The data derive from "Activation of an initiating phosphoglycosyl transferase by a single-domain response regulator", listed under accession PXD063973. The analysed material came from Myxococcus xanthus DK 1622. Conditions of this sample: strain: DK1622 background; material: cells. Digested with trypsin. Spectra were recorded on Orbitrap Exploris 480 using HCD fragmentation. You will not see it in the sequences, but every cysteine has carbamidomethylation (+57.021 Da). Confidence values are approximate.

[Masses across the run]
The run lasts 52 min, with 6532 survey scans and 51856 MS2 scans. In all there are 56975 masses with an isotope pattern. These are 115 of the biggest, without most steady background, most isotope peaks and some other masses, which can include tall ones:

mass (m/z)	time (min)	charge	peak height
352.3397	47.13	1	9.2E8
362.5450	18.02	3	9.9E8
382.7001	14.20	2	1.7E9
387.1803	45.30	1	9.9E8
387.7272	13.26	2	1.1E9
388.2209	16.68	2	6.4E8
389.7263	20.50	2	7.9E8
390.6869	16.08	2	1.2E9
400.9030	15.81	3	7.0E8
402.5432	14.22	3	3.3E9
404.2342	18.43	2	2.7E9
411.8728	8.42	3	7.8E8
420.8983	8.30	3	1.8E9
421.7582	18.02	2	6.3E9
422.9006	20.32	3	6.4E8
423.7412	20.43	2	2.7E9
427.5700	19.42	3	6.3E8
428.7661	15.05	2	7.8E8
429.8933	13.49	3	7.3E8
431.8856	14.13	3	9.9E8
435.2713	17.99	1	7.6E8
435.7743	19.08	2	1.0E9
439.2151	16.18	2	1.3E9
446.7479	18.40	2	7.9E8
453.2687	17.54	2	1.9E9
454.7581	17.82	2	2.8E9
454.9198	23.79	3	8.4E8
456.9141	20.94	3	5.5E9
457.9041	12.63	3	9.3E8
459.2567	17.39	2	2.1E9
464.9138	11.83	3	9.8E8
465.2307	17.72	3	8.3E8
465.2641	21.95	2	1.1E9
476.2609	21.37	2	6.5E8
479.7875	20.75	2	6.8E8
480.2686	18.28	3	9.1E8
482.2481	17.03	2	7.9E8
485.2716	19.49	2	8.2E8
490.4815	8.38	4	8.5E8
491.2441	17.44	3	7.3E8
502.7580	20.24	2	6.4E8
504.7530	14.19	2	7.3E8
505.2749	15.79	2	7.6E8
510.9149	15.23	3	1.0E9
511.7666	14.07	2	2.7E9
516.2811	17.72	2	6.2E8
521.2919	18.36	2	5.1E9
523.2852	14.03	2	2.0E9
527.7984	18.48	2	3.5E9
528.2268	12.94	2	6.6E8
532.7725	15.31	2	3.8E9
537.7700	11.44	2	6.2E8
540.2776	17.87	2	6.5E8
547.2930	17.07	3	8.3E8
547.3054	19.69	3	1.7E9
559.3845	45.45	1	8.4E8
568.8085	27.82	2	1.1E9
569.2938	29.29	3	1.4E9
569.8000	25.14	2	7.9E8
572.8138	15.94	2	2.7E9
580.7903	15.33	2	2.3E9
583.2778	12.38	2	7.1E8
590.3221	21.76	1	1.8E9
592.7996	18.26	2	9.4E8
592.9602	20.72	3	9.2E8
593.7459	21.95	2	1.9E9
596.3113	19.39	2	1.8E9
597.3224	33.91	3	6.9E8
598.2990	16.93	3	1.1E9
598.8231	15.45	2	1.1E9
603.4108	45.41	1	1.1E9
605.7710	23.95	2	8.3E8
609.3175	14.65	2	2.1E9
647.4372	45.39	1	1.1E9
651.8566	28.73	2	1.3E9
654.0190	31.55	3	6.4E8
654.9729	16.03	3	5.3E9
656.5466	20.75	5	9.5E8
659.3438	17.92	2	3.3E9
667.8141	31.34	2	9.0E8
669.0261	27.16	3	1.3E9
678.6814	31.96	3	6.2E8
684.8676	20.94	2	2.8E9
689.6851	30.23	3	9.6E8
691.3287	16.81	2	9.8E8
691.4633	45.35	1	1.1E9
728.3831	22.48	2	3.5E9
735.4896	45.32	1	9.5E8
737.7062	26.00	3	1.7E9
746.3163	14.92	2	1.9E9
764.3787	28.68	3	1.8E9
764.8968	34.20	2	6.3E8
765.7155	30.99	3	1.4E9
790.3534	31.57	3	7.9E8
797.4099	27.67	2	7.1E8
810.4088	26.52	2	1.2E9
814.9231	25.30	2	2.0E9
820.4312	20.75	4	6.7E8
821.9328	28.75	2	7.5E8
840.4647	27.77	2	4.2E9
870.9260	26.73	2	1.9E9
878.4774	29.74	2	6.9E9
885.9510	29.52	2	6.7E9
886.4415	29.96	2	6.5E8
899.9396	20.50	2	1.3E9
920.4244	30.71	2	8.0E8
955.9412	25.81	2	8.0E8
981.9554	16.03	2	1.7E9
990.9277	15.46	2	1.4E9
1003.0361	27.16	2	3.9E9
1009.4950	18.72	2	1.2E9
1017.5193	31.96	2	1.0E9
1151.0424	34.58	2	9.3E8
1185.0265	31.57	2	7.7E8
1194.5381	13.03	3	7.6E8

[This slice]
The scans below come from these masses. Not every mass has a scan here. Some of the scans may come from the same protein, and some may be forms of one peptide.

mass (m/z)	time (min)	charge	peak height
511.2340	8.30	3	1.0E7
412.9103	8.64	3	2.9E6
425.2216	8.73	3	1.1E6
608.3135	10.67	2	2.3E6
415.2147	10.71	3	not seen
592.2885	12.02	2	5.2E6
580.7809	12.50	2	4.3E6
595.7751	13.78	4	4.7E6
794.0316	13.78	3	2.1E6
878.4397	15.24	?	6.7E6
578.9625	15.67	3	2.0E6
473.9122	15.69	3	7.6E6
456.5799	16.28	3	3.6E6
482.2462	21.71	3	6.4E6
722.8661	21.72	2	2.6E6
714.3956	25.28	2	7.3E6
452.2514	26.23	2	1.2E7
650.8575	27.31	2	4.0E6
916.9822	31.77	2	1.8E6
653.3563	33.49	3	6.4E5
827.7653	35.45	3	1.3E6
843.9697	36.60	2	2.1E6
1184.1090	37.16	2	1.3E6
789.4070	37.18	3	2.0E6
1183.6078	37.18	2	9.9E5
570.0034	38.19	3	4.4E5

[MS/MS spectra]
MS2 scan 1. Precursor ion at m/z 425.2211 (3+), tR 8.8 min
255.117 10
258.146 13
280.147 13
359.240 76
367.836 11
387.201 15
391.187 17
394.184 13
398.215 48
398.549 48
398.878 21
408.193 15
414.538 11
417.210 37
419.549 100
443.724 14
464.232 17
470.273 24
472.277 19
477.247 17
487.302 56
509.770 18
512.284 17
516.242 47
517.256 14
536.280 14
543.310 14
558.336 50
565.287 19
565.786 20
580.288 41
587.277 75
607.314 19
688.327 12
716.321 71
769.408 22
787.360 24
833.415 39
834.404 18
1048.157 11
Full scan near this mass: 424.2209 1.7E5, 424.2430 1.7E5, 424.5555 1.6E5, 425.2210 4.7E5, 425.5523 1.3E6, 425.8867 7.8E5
Matches:
1. TREEAEAQLAR (prob. 99%)
What each peak is:
mz,ion
419.55,prec-NH3+++
359.24,y3
587.28,b5
716.32,b6
487.30,y4
558.34,y5
516.24,b4
787.36,b7
470.27,y4-NH3
387.20,b3
394.18,b7++
688.33,a6

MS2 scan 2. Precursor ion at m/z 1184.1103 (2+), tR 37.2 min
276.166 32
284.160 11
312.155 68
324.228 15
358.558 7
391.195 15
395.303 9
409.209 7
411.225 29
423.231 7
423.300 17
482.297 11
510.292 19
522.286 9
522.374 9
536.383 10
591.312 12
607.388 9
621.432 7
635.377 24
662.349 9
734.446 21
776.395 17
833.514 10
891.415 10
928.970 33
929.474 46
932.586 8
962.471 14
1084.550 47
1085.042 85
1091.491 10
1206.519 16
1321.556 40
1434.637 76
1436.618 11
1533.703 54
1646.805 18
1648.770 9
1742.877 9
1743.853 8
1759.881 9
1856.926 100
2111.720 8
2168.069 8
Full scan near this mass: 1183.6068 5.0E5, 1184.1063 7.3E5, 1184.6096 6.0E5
Matches:
1. VVPDVPLLVIDDEADNASIDTR at M+1 (prob. 99%)
What each peak is:
mz,ion
1856.93,y17
1434.64,y13
312.16,internal-VPD
1533.70,y14
1084.55,y20++
929.47,y17++ iso1
1321.56,y12
928.97,y17++
276.17,y2
411.23,b4
635.38,internal-PDVPLL
510.29,b5
1646.81,y15
423.30,internal-VPLL
776.40,y7
1206.52,y11
391.20,y3
324.23,internal-PLL
962.47,y9
591.31,y5
482.30,a5
536.38,internal-PLLVI
833.51,b8
1091.49,y10
891.42,y8
1742.88,y16-NH3
662.35,y6
1759.88,y16
2168.07,y20
932.59,b9
409.21,internal-PDVP

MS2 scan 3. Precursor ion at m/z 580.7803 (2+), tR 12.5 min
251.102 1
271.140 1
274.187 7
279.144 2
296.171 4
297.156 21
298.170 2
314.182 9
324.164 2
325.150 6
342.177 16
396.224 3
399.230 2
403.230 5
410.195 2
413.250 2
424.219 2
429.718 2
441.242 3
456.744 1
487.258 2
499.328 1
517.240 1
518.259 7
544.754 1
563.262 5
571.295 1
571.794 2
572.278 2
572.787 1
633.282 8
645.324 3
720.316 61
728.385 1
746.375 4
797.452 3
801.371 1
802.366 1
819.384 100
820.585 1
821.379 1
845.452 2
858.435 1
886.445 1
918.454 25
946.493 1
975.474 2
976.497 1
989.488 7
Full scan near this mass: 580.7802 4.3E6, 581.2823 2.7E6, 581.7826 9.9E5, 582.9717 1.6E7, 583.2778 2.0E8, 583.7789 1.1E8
Matches:
1. GNAVVSDDEVR (prob. 99%)
What each peak is:
mz,ion
819.38,y7
720.32,y6
918.45,y8
342.18,b4
314.18,a4
633.28,y5
989.49,y9
518.26,y4
274.19,y2
325.15,b4-NH3
403.23,y3
441.24,b5
413.25,a5
410.20,y7++
424.22,b5-NH3
324.16,b4-H2O
801.37,y7-H2O

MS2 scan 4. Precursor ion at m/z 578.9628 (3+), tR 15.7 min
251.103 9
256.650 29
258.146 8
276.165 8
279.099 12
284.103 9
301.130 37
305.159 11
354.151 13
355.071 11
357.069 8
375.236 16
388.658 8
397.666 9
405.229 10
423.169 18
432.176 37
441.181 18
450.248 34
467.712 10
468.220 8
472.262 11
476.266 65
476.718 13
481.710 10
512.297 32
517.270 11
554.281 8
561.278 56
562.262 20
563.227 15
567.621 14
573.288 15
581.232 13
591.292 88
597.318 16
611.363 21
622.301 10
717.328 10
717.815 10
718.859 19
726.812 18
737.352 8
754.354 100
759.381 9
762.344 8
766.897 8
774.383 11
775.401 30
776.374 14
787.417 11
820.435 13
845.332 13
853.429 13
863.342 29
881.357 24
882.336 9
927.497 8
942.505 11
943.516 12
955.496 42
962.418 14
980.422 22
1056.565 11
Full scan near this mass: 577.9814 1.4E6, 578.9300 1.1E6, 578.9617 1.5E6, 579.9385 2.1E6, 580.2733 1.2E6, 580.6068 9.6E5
Matches:
1. GQLNEHNSMLVHVTR (prob. 50%)
2. GQINEHNSMLVHVTR (prob. 50%)
I/L variants: identical fragment masses.
What each peak is for the first candidate:
mz,ion
512.30,y4
775.40,y13++
256.65,y4++
611.36,y5
718.86,y12++
375.24,y3
597.32,y10++
573.29,prec-NH3+++
1056.57,y9
517.27,y13+++
276.17,y2
766.90,y13-NH3++

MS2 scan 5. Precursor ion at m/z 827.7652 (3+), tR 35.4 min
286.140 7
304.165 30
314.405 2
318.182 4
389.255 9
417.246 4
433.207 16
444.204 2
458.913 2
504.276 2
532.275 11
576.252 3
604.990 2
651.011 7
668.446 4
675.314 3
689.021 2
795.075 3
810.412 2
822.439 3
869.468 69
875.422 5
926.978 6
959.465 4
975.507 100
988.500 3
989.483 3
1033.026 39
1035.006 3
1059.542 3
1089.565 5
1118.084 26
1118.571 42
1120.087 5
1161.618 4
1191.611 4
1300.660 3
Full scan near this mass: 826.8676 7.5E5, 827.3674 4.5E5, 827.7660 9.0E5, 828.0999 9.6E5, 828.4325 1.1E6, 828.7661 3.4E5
Matches:
1. VFGLDPDPMLNAEEREPLGLIR (prob. 90%)
What each peak is:
mz,ion
975.51,y17++
869.47,y15++
1033.03,y18++
304.17,b3
1118.08,y20++
433.21,internal-FGLD
532.28,b5
389.26,a4
286.14,internal-GLD
926.98,y16++
1089.57,y19++
1191.61,y21++
417.25,b4
668.45,y6
318.18,internal-FGL

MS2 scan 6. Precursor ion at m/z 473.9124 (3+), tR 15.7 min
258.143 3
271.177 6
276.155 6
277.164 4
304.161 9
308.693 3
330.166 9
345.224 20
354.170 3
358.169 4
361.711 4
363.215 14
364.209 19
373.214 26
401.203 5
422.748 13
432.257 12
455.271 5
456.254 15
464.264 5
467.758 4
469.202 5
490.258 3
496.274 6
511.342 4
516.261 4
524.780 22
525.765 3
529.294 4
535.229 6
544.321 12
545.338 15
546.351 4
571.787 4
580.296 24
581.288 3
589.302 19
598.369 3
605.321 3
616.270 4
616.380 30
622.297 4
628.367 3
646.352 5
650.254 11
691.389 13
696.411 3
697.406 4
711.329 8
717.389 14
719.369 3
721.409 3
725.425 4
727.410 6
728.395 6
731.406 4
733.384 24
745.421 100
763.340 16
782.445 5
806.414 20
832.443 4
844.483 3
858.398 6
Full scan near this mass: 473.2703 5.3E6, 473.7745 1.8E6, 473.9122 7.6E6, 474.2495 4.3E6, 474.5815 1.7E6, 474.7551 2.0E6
Matches:
1. EIEGGKDFAQVAR (prob. 99%)
What each peak is:
mz,ion
580.30,y11-H2O++
524.78,y10++
806.41,y7
345.22,y3
589.30,y11++
456.25,y4-NH3
691.39,y6
544.32,y5
711.33,b7-H2O
858.40,b8-H2O
496.27,y9++
455.27,y4-H2O
467.76,y8++
358.17,internal-GGKD
354.17,b3-H2O

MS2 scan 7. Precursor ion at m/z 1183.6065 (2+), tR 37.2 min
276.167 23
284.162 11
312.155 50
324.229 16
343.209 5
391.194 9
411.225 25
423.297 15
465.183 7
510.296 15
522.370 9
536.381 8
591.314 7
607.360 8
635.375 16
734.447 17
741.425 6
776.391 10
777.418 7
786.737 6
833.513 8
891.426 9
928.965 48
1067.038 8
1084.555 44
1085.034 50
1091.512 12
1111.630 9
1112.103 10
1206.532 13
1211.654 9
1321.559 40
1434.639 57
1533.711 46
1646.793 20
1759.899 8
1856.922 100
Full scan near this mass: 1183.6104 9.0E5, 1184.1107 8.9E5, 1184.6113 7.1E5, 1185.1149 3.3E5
Matches:
1. VVPDVPLLVIDDEADNASIDTR (prob. 99%)
What each peak is:
mz,ion
1856.92,y17
1434.64,y13
312.16,internal-VPD
928.97,y17++
1533.71,y14
1084.56,y20++
1321.56,y12
411.23,b4
276.17,y2
1646.79,y15
324.23,internal-PLL
635.38,internal-PDVPLL
510.30,b5
423.30,internal-VPLL
1206.53,y11
1091.51,y10
776.39,y7
891.43,y8
391.19,y3
536.38,internal-PLLVI
1759.90,y16
833.51,b8
591.31,y5

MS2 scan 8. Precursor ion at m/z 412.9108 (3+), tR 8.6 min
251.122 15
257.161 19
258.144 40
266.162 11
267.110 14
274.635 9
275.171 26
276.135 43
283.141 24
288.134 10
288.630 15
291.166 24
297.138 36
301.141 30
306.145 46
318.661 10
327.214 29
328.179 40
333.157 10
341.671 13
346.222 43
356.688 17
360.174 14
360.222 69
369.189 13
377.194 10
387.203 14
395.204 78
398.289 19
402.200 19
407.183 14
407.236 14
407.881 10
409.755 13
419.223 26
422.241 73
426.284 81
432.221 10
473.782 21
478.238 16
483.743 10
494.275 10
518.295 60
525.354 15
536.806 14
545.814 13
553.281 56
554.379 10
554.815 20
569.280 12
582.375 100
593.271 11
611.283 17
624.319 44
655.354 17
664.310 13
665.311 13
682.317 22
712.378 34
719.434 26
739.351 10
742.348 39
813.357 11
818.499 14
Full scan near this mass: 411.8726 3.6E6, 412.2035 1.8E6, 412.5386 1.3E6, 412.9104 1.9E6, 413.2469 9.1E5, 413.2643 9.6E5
Matches:
1. RGLVVGHVQSGK (prob. 99%)
What each peak is:
mz,ion
582.38,b6
426.28,b4
360.22,b7++
518.30,y5
328.18,y6++
712.38,y7
327.21,b3
419.22,y4
719.43,b7
291.17,y3
473.78,b9++
402.20,y4-NH3
398.29,a4
356.69,y7++
655.35,y6
525.35,b5
536.81,b11-H2O++
818.50,b8
407.24,prec-NH3+++
545.81,b11++
409.76,b8++
554.38,a6
Likely co-fragmented peptide: KHETNAMFQK, 3+, precursor 411.87. Ions: b2 266.16, y2 275.17, b3 395.20, y3 422.24, y4 553.28, y5 624.32

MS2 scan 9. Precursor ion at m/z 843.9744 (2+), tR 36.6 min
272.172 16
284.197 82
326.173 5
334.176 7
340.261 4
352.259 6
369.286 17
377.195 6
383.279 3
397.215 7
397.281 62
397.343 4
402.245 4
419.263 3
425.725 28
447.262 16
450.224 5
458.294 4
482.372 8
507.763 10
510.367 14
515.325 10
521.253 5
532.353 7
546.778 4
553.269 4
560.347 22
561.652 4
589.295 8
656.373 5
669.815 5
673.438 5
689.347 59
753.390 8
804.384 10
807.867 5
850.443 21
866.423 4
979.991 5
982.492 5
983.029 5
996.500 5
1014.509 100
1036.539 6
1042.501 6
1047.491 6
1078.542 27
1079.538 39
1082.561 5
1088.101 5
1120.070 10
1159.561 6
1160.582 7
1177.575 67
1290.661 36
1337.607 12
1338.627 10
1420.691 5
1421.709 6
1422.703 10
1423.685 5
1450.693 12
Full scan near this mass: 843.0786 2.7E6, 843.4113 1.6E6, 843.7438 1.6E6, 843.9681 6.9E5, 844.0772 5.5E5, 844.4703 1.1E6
Matches:
1. GLLIIYPLDPAADTSK (prob. 90%)
What each peak is:
mz,ion
1014.51,y10
284.20,b3
1177.58,y11
397.28,b4
689.35,y7
1290.66,y12
369.29,a4
510.37,b5
507.76,y10++
804.38,y8
482.37,a5
589.30,y11++
1159.56,y11-H2O
673.44,b6
521.25,y5
996.50,y10-H2O
450.22,y4
326.17,internal-PLD
340.26,internal-LLI

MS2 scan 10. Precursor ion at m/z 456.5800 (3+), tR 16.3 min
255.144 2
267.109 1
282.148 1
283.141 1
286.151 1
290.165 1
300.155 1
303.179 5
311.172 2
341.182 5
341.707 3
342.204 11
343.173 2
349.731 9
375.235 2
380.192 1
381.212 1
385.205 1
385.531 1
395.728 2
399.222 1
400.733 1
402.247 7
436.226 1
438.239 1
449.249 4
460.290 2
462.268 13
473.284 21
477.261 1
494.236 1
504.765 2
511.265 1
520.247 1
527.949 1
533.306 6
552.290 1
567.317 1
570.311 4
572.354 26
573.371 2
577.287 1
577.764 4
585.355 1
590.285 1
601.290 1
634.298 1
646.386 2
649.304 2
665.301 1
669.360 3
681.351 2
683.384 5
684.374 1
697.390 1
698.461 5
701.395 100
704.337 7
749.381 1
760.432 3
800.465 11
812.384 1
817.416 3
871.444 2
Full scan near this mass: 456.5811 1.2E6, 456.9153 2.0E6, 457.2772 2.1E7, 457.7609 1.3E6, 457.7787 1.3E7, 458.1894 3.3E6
Matches:
1. EVLEHNLASTVR (prob. 99%)
What each peak is:
mz,ion
462.27,y4
342.20,b3
704.34,b6-H2O
533.31,y5
449.25,y8++
570.31,y10++
760.43,y7
817.42,b7-H2O
646.39,y6
504.77,y9-H2O++
375.24,y3

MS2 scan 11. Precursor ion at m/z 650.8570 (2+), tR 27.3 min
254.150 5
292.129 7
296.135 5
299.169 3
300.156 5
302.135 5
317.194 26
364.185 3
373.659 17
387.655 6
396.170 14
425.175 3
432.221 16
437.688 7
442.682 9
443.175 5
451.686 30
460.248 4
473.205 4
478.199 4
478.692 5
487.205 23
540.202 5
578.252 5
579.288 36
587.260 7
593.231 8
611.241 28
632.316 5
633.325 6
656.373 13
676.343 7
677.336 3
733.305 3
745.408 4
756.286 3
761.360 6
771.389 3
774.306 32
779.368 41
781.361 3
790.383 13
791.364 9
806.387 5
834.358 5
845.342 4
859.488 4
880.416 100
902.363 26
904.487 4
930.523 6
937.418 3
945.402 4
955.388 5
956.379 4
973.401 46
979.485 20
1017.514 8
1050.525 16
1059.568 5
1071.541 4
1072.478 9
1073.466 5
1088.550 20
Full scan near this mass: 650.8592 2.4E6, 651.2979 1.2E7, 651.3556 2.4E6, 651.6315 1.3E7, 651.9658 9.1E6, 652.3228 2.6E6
Matches:
1. VLANLNSWVER (prob. 90%)
What each peak is:
mz,ion
1088.55,y9
790.38,y6
1017.51,y8
676.34,y5
1071.54,y9-NH3
Likely co-fragmented peptide: TGHEDAYQAVTEAFDAAR, 3+, precursor 651.30. Ions: b3 296.14, y3 317.19, b4 425.18, y4 432.22, b5 540.20, y5 579.29, b6 611.24, b7 774.31, y7 779.37, y8 880.42, b8 902.36, b9 973.40, y9 979.49, y10 1050.53

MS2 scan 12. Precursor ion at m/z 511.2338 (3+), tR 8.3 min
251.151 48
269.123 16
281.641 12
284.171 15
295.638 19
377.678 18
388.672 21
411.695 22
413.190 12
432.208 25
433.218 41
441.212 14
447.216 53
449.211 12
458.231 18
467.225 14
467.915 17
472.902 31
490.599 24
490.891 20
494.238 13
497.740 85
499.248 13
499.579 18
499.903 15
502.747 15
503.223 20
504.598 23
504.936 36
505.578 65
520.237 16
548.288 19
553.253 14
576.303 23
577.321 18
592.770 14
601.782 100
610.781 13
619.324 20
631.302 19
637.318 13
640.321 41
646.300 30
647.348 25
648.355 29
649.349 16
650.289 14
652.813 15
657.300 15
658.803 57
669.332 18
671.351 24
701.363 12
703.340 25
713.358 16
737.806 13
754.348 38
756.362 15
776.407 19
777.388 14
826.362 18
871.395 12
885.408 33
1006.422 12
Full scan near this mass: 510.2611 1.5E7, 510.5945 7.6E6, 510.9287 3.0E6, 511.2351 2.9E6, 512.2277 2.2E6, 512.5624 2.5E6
Matches:
1. HISDHADSPNPGER (prob. 90%)
What each peak is:
mz,ion
251.15,b2
388.67,b7++
295.64,b5++
458.23,y4
669.33,y6
756.36,y7
441.21,y4-NH3
871.40,y8

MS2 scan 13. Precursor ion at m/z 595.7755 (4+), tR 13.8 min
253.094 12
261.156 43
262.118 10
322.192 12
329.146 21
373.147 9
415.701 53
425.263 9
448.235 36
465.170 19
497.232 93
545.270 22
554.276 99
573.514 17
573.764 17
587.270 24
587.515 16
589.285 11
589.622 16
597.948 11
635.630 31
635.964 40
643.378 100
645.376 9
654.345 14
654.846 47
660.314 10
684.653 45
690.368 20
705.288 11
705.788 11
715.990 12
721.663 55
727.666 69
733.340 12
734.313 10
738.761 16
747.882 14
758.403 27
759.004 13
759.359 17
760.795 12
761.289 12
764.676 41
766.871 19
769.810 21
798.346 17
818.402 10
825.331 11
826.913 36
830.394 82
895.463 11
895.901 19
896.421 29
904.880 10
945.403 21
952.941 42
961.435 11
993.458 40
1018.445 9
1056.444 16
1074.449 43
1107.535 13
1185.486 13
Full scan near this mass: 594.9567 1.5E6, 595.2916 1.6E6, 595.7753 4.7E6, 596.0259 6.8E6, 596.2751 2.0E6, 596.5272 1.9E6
Matches:
1. AQEFNEEGRPDPDHDPTAINK (prob. 99%)
What each peak is:
mz,ion
643.38,y6
554.28,y10++
497.23,y9-NH3++
727.67,y19+++
684.65,y18+++
261.16,y2
952.94,y17++
993.46,y9-NH3
635.96,y17+++ iso1
448.24,y8++
635.63,y17+++
758.40,y7
545.27,y10-H2O++
329.15,b3
766.87,y14++
465.17,internal-DPDH
1107.54,y10
253.09,internal-DH
322.19,y6++
895.46,y8
262.12,internal-FN
660.31,y12++
734.31,b13-H2O++

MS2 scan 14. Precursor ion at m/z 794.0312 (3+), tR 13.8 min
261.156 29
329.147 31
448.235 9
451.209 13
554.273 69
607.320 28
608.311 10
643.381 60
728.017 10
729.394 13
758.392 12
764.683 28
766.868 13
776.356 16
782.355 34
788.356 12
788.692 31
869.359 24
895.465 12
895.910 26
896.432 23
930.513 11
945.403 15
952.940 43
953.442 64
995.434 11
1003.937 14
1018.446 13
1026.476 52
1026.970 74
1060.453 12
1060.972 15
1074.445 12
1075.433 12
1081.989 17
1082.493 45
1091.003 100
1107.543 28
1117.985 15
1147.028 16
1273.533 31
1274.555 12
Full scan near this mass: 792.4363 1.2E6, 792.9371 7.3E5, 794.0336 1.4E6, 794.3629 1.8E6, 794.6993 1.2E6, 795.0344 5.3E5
Same neutral mass as scan 13, at another charge and at about the same time. The peaks in common include that scan's y6, y7, y8, y8++, y10, y10++, y14++ and y17++.
Matches:
1. AQEFNEEGRPDPDHDPTAINK (prob. 99%)
What each peak is:
mz,ion
1091.00,y19++
1026.97,y18++ iso1
554.27,y10++
953.44,y17++ iso1
643.38,y6
1026.48,y18++
1082.49,y19-NH3++
952.94,y17++
329.15,b3
788.69,prec-NH3+++ iso1
1273.53,b11
261.16,y2
1107.54,y10
895.91,y16++
869.36,b15++
1081.99,y19-H2O++
1003.94,b18++
766.87,y14++
758.39,y7
788.36,prec-NH3+++
1060.45,b19++
895.47,y8
995.43,b18-NH3++
448.24,y8++

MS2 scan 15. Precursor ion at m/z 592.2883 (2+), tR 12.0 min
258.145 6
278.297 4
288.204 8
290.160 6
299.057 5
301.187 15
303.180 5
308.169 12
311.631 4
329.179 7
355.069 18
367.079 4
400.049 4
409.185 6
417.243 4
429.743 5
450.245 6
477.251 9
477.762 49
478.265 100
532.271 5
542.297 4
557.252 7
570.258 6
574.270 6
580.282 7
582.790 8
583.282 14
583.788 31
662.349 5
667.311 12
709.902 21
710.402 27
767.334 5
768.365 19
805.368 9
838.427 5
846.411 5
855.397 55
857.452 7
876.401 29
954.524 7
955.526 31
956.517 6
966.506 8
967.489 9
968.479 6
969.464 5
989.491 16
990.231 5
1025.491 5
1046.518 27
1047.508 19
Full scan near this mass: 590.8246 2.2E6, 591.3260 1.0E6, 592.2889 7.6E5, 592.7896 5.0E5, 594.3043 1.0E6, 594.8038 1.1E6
Matches:
1. HGIAASDDELR (prob. 99%)
What each peak is:
mz,ion
876.40,y8
1046.52,y10
989.49,y9
583.28,prec-H2O++
308.17,b3
805.37,y7
288.20,y2
290.16,b3-H2O
450.25,b5
767.33,b8
532.27,y4
417.24,y3

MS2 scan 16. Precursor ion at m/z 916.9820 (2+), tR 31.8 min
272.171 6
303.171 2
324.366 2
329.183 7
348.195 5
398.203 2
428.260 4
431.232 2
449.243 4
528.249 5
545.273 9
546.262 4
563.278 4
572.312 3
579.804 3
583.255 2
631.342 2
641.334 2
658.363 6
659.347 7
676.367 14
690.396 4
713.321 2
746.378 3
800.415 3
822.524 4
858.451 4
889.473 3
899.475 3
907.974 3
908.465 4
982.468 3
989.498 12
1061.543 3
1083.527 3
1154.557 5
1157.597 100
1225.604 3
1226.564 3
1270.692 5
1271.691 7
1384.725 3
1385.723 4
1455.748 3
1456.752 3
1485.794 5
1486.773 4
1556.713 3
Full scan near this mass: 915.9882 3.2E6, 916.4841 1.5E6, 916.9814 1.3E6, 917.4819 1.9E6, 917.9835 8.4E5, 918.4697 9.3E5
Matches:
1. SFITNLPAPSDYVGPVR (prob. 90%)
What each peak is:
mz,ion
1157.60,y11
676.37,b6
989.50,y9
545.27,b5-H2O
659.35,b6-NH3
1271.69,y12 iso1
329.18,internal-ITN
658.36,b6-H2O
1270.69,y12
1485.79,y14
348.20,b3
428.26,y4
1385.72,y13 iso1
908.47,prec-NH3++
690.40,y6
449.24,b4
546.26,b5-NH3
563.28,b5
907.97,prec-H2O++
1384.73,y13
431.23,b4-H2O

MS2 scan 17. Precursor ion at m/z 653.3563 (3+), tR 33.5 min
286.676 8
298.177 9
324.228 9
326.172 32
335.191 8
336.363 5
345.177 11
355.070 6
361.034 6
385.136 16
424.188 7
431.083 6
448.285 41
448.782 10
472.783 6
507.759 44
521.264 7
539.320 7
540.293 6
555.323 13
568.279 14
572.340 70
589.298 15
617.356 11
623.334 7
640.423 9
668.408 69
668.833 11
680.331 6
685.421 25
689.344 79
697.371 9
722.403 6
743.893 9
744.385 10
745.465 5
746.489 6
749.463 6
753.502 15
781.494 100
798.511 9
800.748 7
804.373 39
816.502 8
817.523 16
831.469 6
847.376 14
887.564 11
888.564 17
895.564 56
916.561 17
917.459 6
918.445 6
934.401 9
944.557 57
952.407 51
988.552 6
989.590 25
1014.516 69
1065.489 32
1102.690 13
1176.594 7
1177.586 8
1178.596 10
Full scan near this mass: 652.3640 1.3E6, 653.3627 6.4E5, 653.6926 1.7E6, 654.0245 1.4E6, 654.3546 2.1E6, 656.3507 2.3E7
Compared with scan 9, the neutral mass is about 271.11 Da heavier. The peaks in common include scan 9's y5, y7, y8, y10, y10++, y11 and y11++. Shifted by that mass: that scan's b3 to 555.32 (b5 here), b4 to 668.41 (b6 here), b5 to 781.49 (b7 here), b6 to 944.56 (b8 here).
Matches:
1. DRGLLIIYPLDPAADTSK (prob. 99%)
What each peak is:
mz,ion
781.49,b7
689.34,y7
1014.52,y10
668.41,b6
944.56,b8
507.76,y10++
804.37,y8
326.17,internal-PLD
916.56,a8
589.30,y11++
753.50,a7
555.32,b5
345.18,y7++
1178.60,y11 iso1
1177.59,y11
335.19,y3
521.26,y5
917.46,y9
472.78,b8++
Likely co-fragmented peptide: KYEFPGDDIPIIPGSALK, 3+, precursor 654.02. Ions: b4 568.28, y6 572.34, y7 685.42, y8 798.51, y9 895.56, b8 952.41, b9 1065.49

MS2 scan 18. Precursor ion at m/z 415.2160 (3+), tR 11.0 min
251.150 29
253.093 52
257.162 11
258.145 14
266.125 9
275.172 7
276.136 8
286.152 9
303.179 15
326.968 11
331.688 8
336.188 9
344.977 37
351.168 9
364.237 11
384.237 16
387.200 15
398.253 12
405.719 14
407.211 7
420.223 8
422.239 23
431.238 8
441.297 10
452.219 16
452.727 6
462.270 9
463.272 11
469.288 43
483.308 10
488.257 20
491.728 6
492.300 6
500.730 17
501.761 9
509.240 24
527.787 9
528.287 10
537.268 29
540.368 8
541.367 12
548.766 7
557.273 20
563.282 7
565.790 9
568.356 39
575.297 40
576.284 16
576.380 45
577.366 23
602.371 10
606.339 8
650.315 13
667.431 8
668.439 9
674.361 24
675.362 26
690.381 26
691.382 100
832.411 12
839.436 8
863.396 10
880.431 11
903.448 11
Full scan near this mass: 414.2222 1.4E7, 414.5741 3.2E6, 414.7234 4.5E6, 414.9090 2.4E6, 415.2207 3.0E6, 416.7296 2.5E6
Matches:
1. LIHQNTDFQK (prob. 90%)
What each peak is:
mz,ion
537.27,y4
509.24,y8++
422.24,y3
557.27,y9-NH3++
500.73,y8-NH3++
258.15,y2-NH3
257.16,y2-H2O
880.43,y7
364.24,b3
863.40,y7-NH3
565.79,y9++
606.34,b5
275.17,y2
492.30,b4
Likely co-fragmented peptide: RLQAVVSGQGAR, 3+, precursor 414.57. Ions: y3 303.18, b3 398.25, y4 431.24, b4 469.29, y5 488.26, b5 568.36, y6 575.30, b6 667.43, y7 674.36

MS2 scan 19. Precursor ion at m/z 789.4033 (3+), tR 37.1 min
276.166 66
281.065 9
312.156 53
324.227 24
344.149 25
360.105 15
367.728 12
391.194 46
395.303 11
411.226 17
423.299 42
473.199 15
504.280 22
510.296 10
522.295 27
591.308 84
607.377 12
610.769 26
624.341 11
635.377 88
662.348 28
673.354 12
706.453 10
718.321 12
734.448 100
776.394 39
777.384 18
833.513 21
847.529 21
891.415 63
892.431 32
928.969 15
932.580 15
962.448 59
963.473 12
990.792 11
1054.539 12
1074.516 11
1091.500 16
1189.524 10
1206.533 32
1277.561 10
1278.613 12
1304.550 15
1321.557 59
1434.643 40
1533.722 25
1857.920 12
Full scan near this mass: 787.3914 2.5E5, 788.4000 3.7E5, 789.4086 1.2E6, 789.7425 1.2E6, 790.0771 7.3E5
Same neutral mass as scan 7, in a different charge state and at about the same time. The peaks in common include scan 7's y7, y8, y10, y11, y12, y13, y14 and y17++.
Matches:
1. VVPDVPLLVIDDEADNASIDTR (prob. 90%)
What each peak is:
mz,ion
635.38,internal-PDVPLL
591.31,y5
276.17,y2
891.42,y8
1321.56,y12
962.45,y9
312.16,internal-VPD
391.19,y3
423.30,internal-VPLL
1434.64,y13
776.39,y7
1206.53,y11
662.35,y6
522.30,internal-PDVPL
1533.72,y14
344.15,internal-IDD
324.23,internal-PLL
504.28,y4
833.51,b8
411.23,b4
1091.50,y10
360.11,internal-DDE
932.58,b9
928.97,y17++
510.30,b5

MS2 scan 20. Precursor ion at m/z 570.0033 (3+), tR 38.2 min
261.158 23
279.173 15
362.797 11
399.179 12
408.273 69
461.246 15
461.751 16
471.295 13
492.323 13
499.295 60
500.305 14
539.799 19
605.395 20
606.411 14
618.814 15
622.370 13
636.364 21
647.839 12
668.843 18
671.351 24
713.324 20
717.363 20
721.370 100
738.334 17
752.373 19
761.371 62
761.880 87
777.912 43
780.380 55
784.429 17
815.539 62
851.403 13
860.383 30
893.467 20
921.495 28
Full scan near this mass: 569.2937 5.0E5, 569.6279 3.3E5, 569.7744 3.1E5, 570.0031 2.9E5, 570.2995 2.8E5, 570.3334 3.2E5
Matches:
1. NFHIGPGGIPLLFVVK (prob. 90%)
What each peak is:
mz,ion
408.27,y7++
815.54,y7
780.38,b8
605.40,y5
893.47,b9
492.32,y4
471.30,internal-PLLF
399.18,b3
Likely co-fragmented peptide: ALADVWEHLGDPVQR, 3+, precursor 569.29. Ions: y4 499.30, y6 671.35, y7 784.43, y8 921.50

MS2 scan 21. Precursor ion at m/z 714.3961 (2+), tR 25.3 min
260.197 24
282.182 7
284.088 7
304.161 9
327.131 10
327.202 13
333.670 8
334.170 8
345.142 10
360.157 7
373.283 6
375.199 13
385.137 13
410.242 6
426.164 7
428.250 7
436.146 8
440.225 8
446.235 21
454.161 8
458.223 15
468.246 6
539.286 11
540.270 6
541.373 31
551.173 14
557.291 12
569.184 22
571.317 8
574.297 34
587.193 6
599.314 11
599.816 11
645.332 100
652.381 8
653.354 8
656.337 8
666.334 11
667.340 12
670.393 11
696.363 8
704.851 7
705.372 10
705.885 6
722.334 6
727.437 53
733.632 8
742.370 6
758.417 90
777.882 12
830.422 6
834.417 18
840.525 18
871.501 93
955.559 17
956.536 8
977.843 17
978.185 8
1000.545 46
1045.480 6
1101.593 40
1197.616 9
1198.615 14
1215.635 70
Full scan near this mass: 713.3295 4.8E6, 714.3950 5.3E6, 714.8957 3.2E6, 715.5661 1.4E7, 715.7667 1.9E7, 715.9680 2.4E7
Matches:
1. LVNTELLAQAAER (prob. 99%)
What each peak is:
mz,ion
645.33,y6
871.50,y8
758.42,y7
1215.64,y11
1000.55,y9
1101.59,y10
574.30,y5
446.24,y4
458.22,internal-NTEL
1198.62,y11-NH3
327.20,b3
375.20,y3
557.29,b5
599.82,y11-H2O++ iso1
599.31,y11-H2O++
539.29,b5-H2O
327.13,internal-NTE-H2O
345.14,internal-NTE
1197.62,y11-H2O
304.16,y2
653.35,b6-NH3
428.25,b4
410.24,b4-H2O
705.89,prec-NH3++
540.27,b5-NH3

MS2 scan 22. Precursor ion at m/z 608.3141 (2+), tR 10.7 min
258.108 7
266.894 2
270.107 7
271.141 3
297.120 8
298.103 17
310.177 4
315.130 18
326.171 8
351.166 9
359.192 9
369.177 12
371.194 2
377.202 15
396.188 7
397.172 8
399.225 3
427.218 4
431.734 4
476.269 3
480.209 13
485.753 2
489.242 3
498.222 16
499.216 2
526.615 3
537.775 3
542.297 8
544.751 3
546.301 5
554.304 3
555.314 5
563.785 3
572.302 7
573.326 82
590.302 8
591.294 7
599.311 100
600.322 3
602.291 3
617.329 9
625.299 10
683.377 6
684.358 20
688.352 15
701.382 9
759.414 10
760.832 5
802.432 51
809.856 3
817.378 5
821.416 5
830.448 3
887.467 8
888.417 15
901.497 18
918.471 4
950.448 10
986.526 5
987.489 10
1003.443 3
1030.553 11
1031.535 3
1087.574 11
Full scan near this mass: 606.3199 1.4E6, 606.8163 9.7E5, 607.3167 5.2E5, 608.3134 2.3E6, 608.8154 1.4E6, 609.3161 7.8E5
Matches:
1. QGEVTQPVETK (prob. 99%)
What each peak is:
mz,ion
599.31,prec-H2O++
573.33,y5
802.43,y7
684.36,y6-NH3
315.13,b3
901.50,y8
298.10,b3-NH3
498.22,b5-NH3
377.20,y3
1030.55,y9
1087.57,y10
950.45,b9-H2O
625.30,b6-H2O
701.38,y6
359.19,y3-H2O
397.17,b4-NH3
326.17,internal-PVE
297.12,b3-H2O
396.19,b4-H2O
683.38,y6-H2O
555.31,y5-H2O
821.42,b8-H2O
427.22,internal-PVET
476.27,y4

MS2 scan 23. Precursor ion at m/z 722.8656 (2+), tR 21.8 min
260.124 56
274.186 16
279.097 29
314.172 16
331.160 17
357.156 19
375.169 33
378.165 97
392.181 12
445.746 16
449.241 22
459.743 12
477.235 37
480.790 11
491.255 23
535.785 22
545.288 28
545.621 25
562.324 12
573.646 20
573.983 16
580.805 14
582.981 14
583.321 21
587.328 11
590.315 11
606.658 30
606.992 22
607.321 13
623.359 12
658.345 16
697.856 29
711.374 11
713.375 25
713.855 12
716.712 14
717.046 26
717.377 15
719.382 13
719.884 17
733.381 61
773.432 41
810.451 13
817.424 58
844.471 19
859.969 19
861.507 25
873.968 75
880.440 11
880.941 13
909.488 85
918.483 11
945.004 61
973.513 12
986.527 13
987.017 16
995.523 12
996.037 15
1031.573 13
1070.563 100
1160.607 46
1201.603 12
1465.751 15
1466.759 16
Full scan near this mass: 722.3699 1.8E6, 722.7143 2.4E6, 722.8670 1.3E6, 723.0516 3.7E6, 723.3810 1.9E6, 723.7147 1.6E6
Matches:
1. DKMPEAPSGPFIR (prob. 90%)
What each peak is:
mz,ion
1070.56,y10
773.43,y7
375.17,b3
535.79,y10++
844.47,y8
357.16,b3-H2O
1201.60,y11
973.51,y9
713.86,prec-H2O++

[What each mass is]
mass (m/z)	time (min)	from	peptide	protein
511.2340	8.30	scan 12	HISDHADSPNPGER	Putative endonuclease Z1 domain-containing protein (Q1D6D3)
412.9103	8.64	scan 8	RGLVVGHVQSGK	Putative endonuclease Z1 domain-containing protein (Q1D6D3)
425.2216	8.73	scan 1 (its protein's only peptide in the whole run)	TREEAEAQLAR	Oxidoreductase, FAD/FMN-binding (Q1D6Y7) (rests on one peptide)
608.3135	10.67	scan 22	QGEVTQPVETK	Periplasmic chaperone PpiD (Q1D910)
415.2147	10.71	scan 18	LIHQNTDFQK	Periplasmic chaperone PpiD (Q1D910)
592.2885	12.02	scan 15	HGIAASDDELR	Periplasmic chaperone PpiD (Q1D910)
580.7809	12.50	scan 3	GNAVVSDDEVR	Periplasmic chaperone PpiD (Q1D910)
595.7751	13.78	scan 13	AQEFNEEGRPDPDHDPTAINK	Putative endonuclease Z1 domain-containing protein (Q1D6D3)
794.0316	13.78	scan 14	AQEFNEEGRPDPDHDPTAINK	Putative endonuclease Z1 domain-containing protein (Q1D6D3)
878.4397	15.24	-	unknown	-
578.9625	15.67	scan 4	GQLNEHNSMLVHVTR (I or L uncertain)	Putative endonuclease Z1 domain-containing protein (Q1D6D3)
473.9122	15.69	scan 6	EIEGGKDFAQVAR	Periplasmic chaperone PpiD (Q1D910)
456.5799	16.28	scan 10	EVLEHNLASTVR	Putative endonuclease Z1 domain-containing protein (Q1D6D3)
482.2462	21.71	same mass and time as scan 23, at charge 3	DKMPEAPSGPFIR	Putative endonuclease Z1 domain-containing protein (Q1D6D3)
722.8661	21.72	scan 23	DKMPEAPSGPFIR	Putative endonuclease Z1 domain-containing protein (Q1D6D3)
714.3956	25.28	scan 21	LVNTELLAQAAER	Periplasmic chaperone PpiD (Q1D910)
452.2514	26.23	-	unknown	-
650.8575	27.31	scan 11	VLANLNSWVER	Putative endonuclease Z1 domain-containing protein (Q1D6D3)
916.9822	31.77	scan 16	SFITNLPAPSDYVGPVR	Putative endonuclease Z1 domain-containing protein (Q1D6D3)
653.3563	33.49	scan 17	DRGLLIIYPLDPAADTSK	Putative endonuclease Z1 domain-containing protein (Q1D6D3)
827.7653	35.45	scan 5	VFGLDPDPMLNAEEREPLGLIR	Putative endonuclease Z1 domain-containing protein (Q1D6D3)
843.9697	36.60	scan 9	GLLIIYPLDPAADTSK	Putative endonuclease Z1 domain-containing protein (Q1D6D3)
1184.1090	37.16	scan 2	VVPDVPLLVIDDEADNASIDTR at M+1	Putative endonuclease Z1 domain-containing protein (Q1D6D3)
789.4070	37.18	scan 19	VVPDVPLLVIDDEADNASIDTR	Putative endonuclease Z1 domain-containing protein (Q1D6D3)
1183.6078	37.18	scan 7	VVPDVPLLVIDDEADNASIDTR	Putative endonuclease Z1 domain-containing protein (Q1D6D3)
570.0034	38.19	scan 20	NFHIGPGGIPLLFVVK	Putative endonuclease Z1 domain-containing protein (Q1D6D3)

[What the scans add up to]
- Scans 2, 4, 5, 7, 8, 9, 10, 11, 12, 13, 14, 16, 17, 19, 20 and 23: 13 peptides of Putative endonuclease Z1 domain-containing protein (MXAN_3602, Q1D6D3). These scans cover residues 137-148, 237-252, 257-267, 282-324, 368-420, 464-478, 711-722, 874-886 and 892-909 of its 951 residues.
- Scans 3, 6, 15, 18, 21 and 22: 6 peptides of Periplasmic chaperone PpiD (MXAN_2644, Q1D910). These scans cover residues 97-120, 122-131, 174-184, 277-289 and 325-335 of its 524 residues.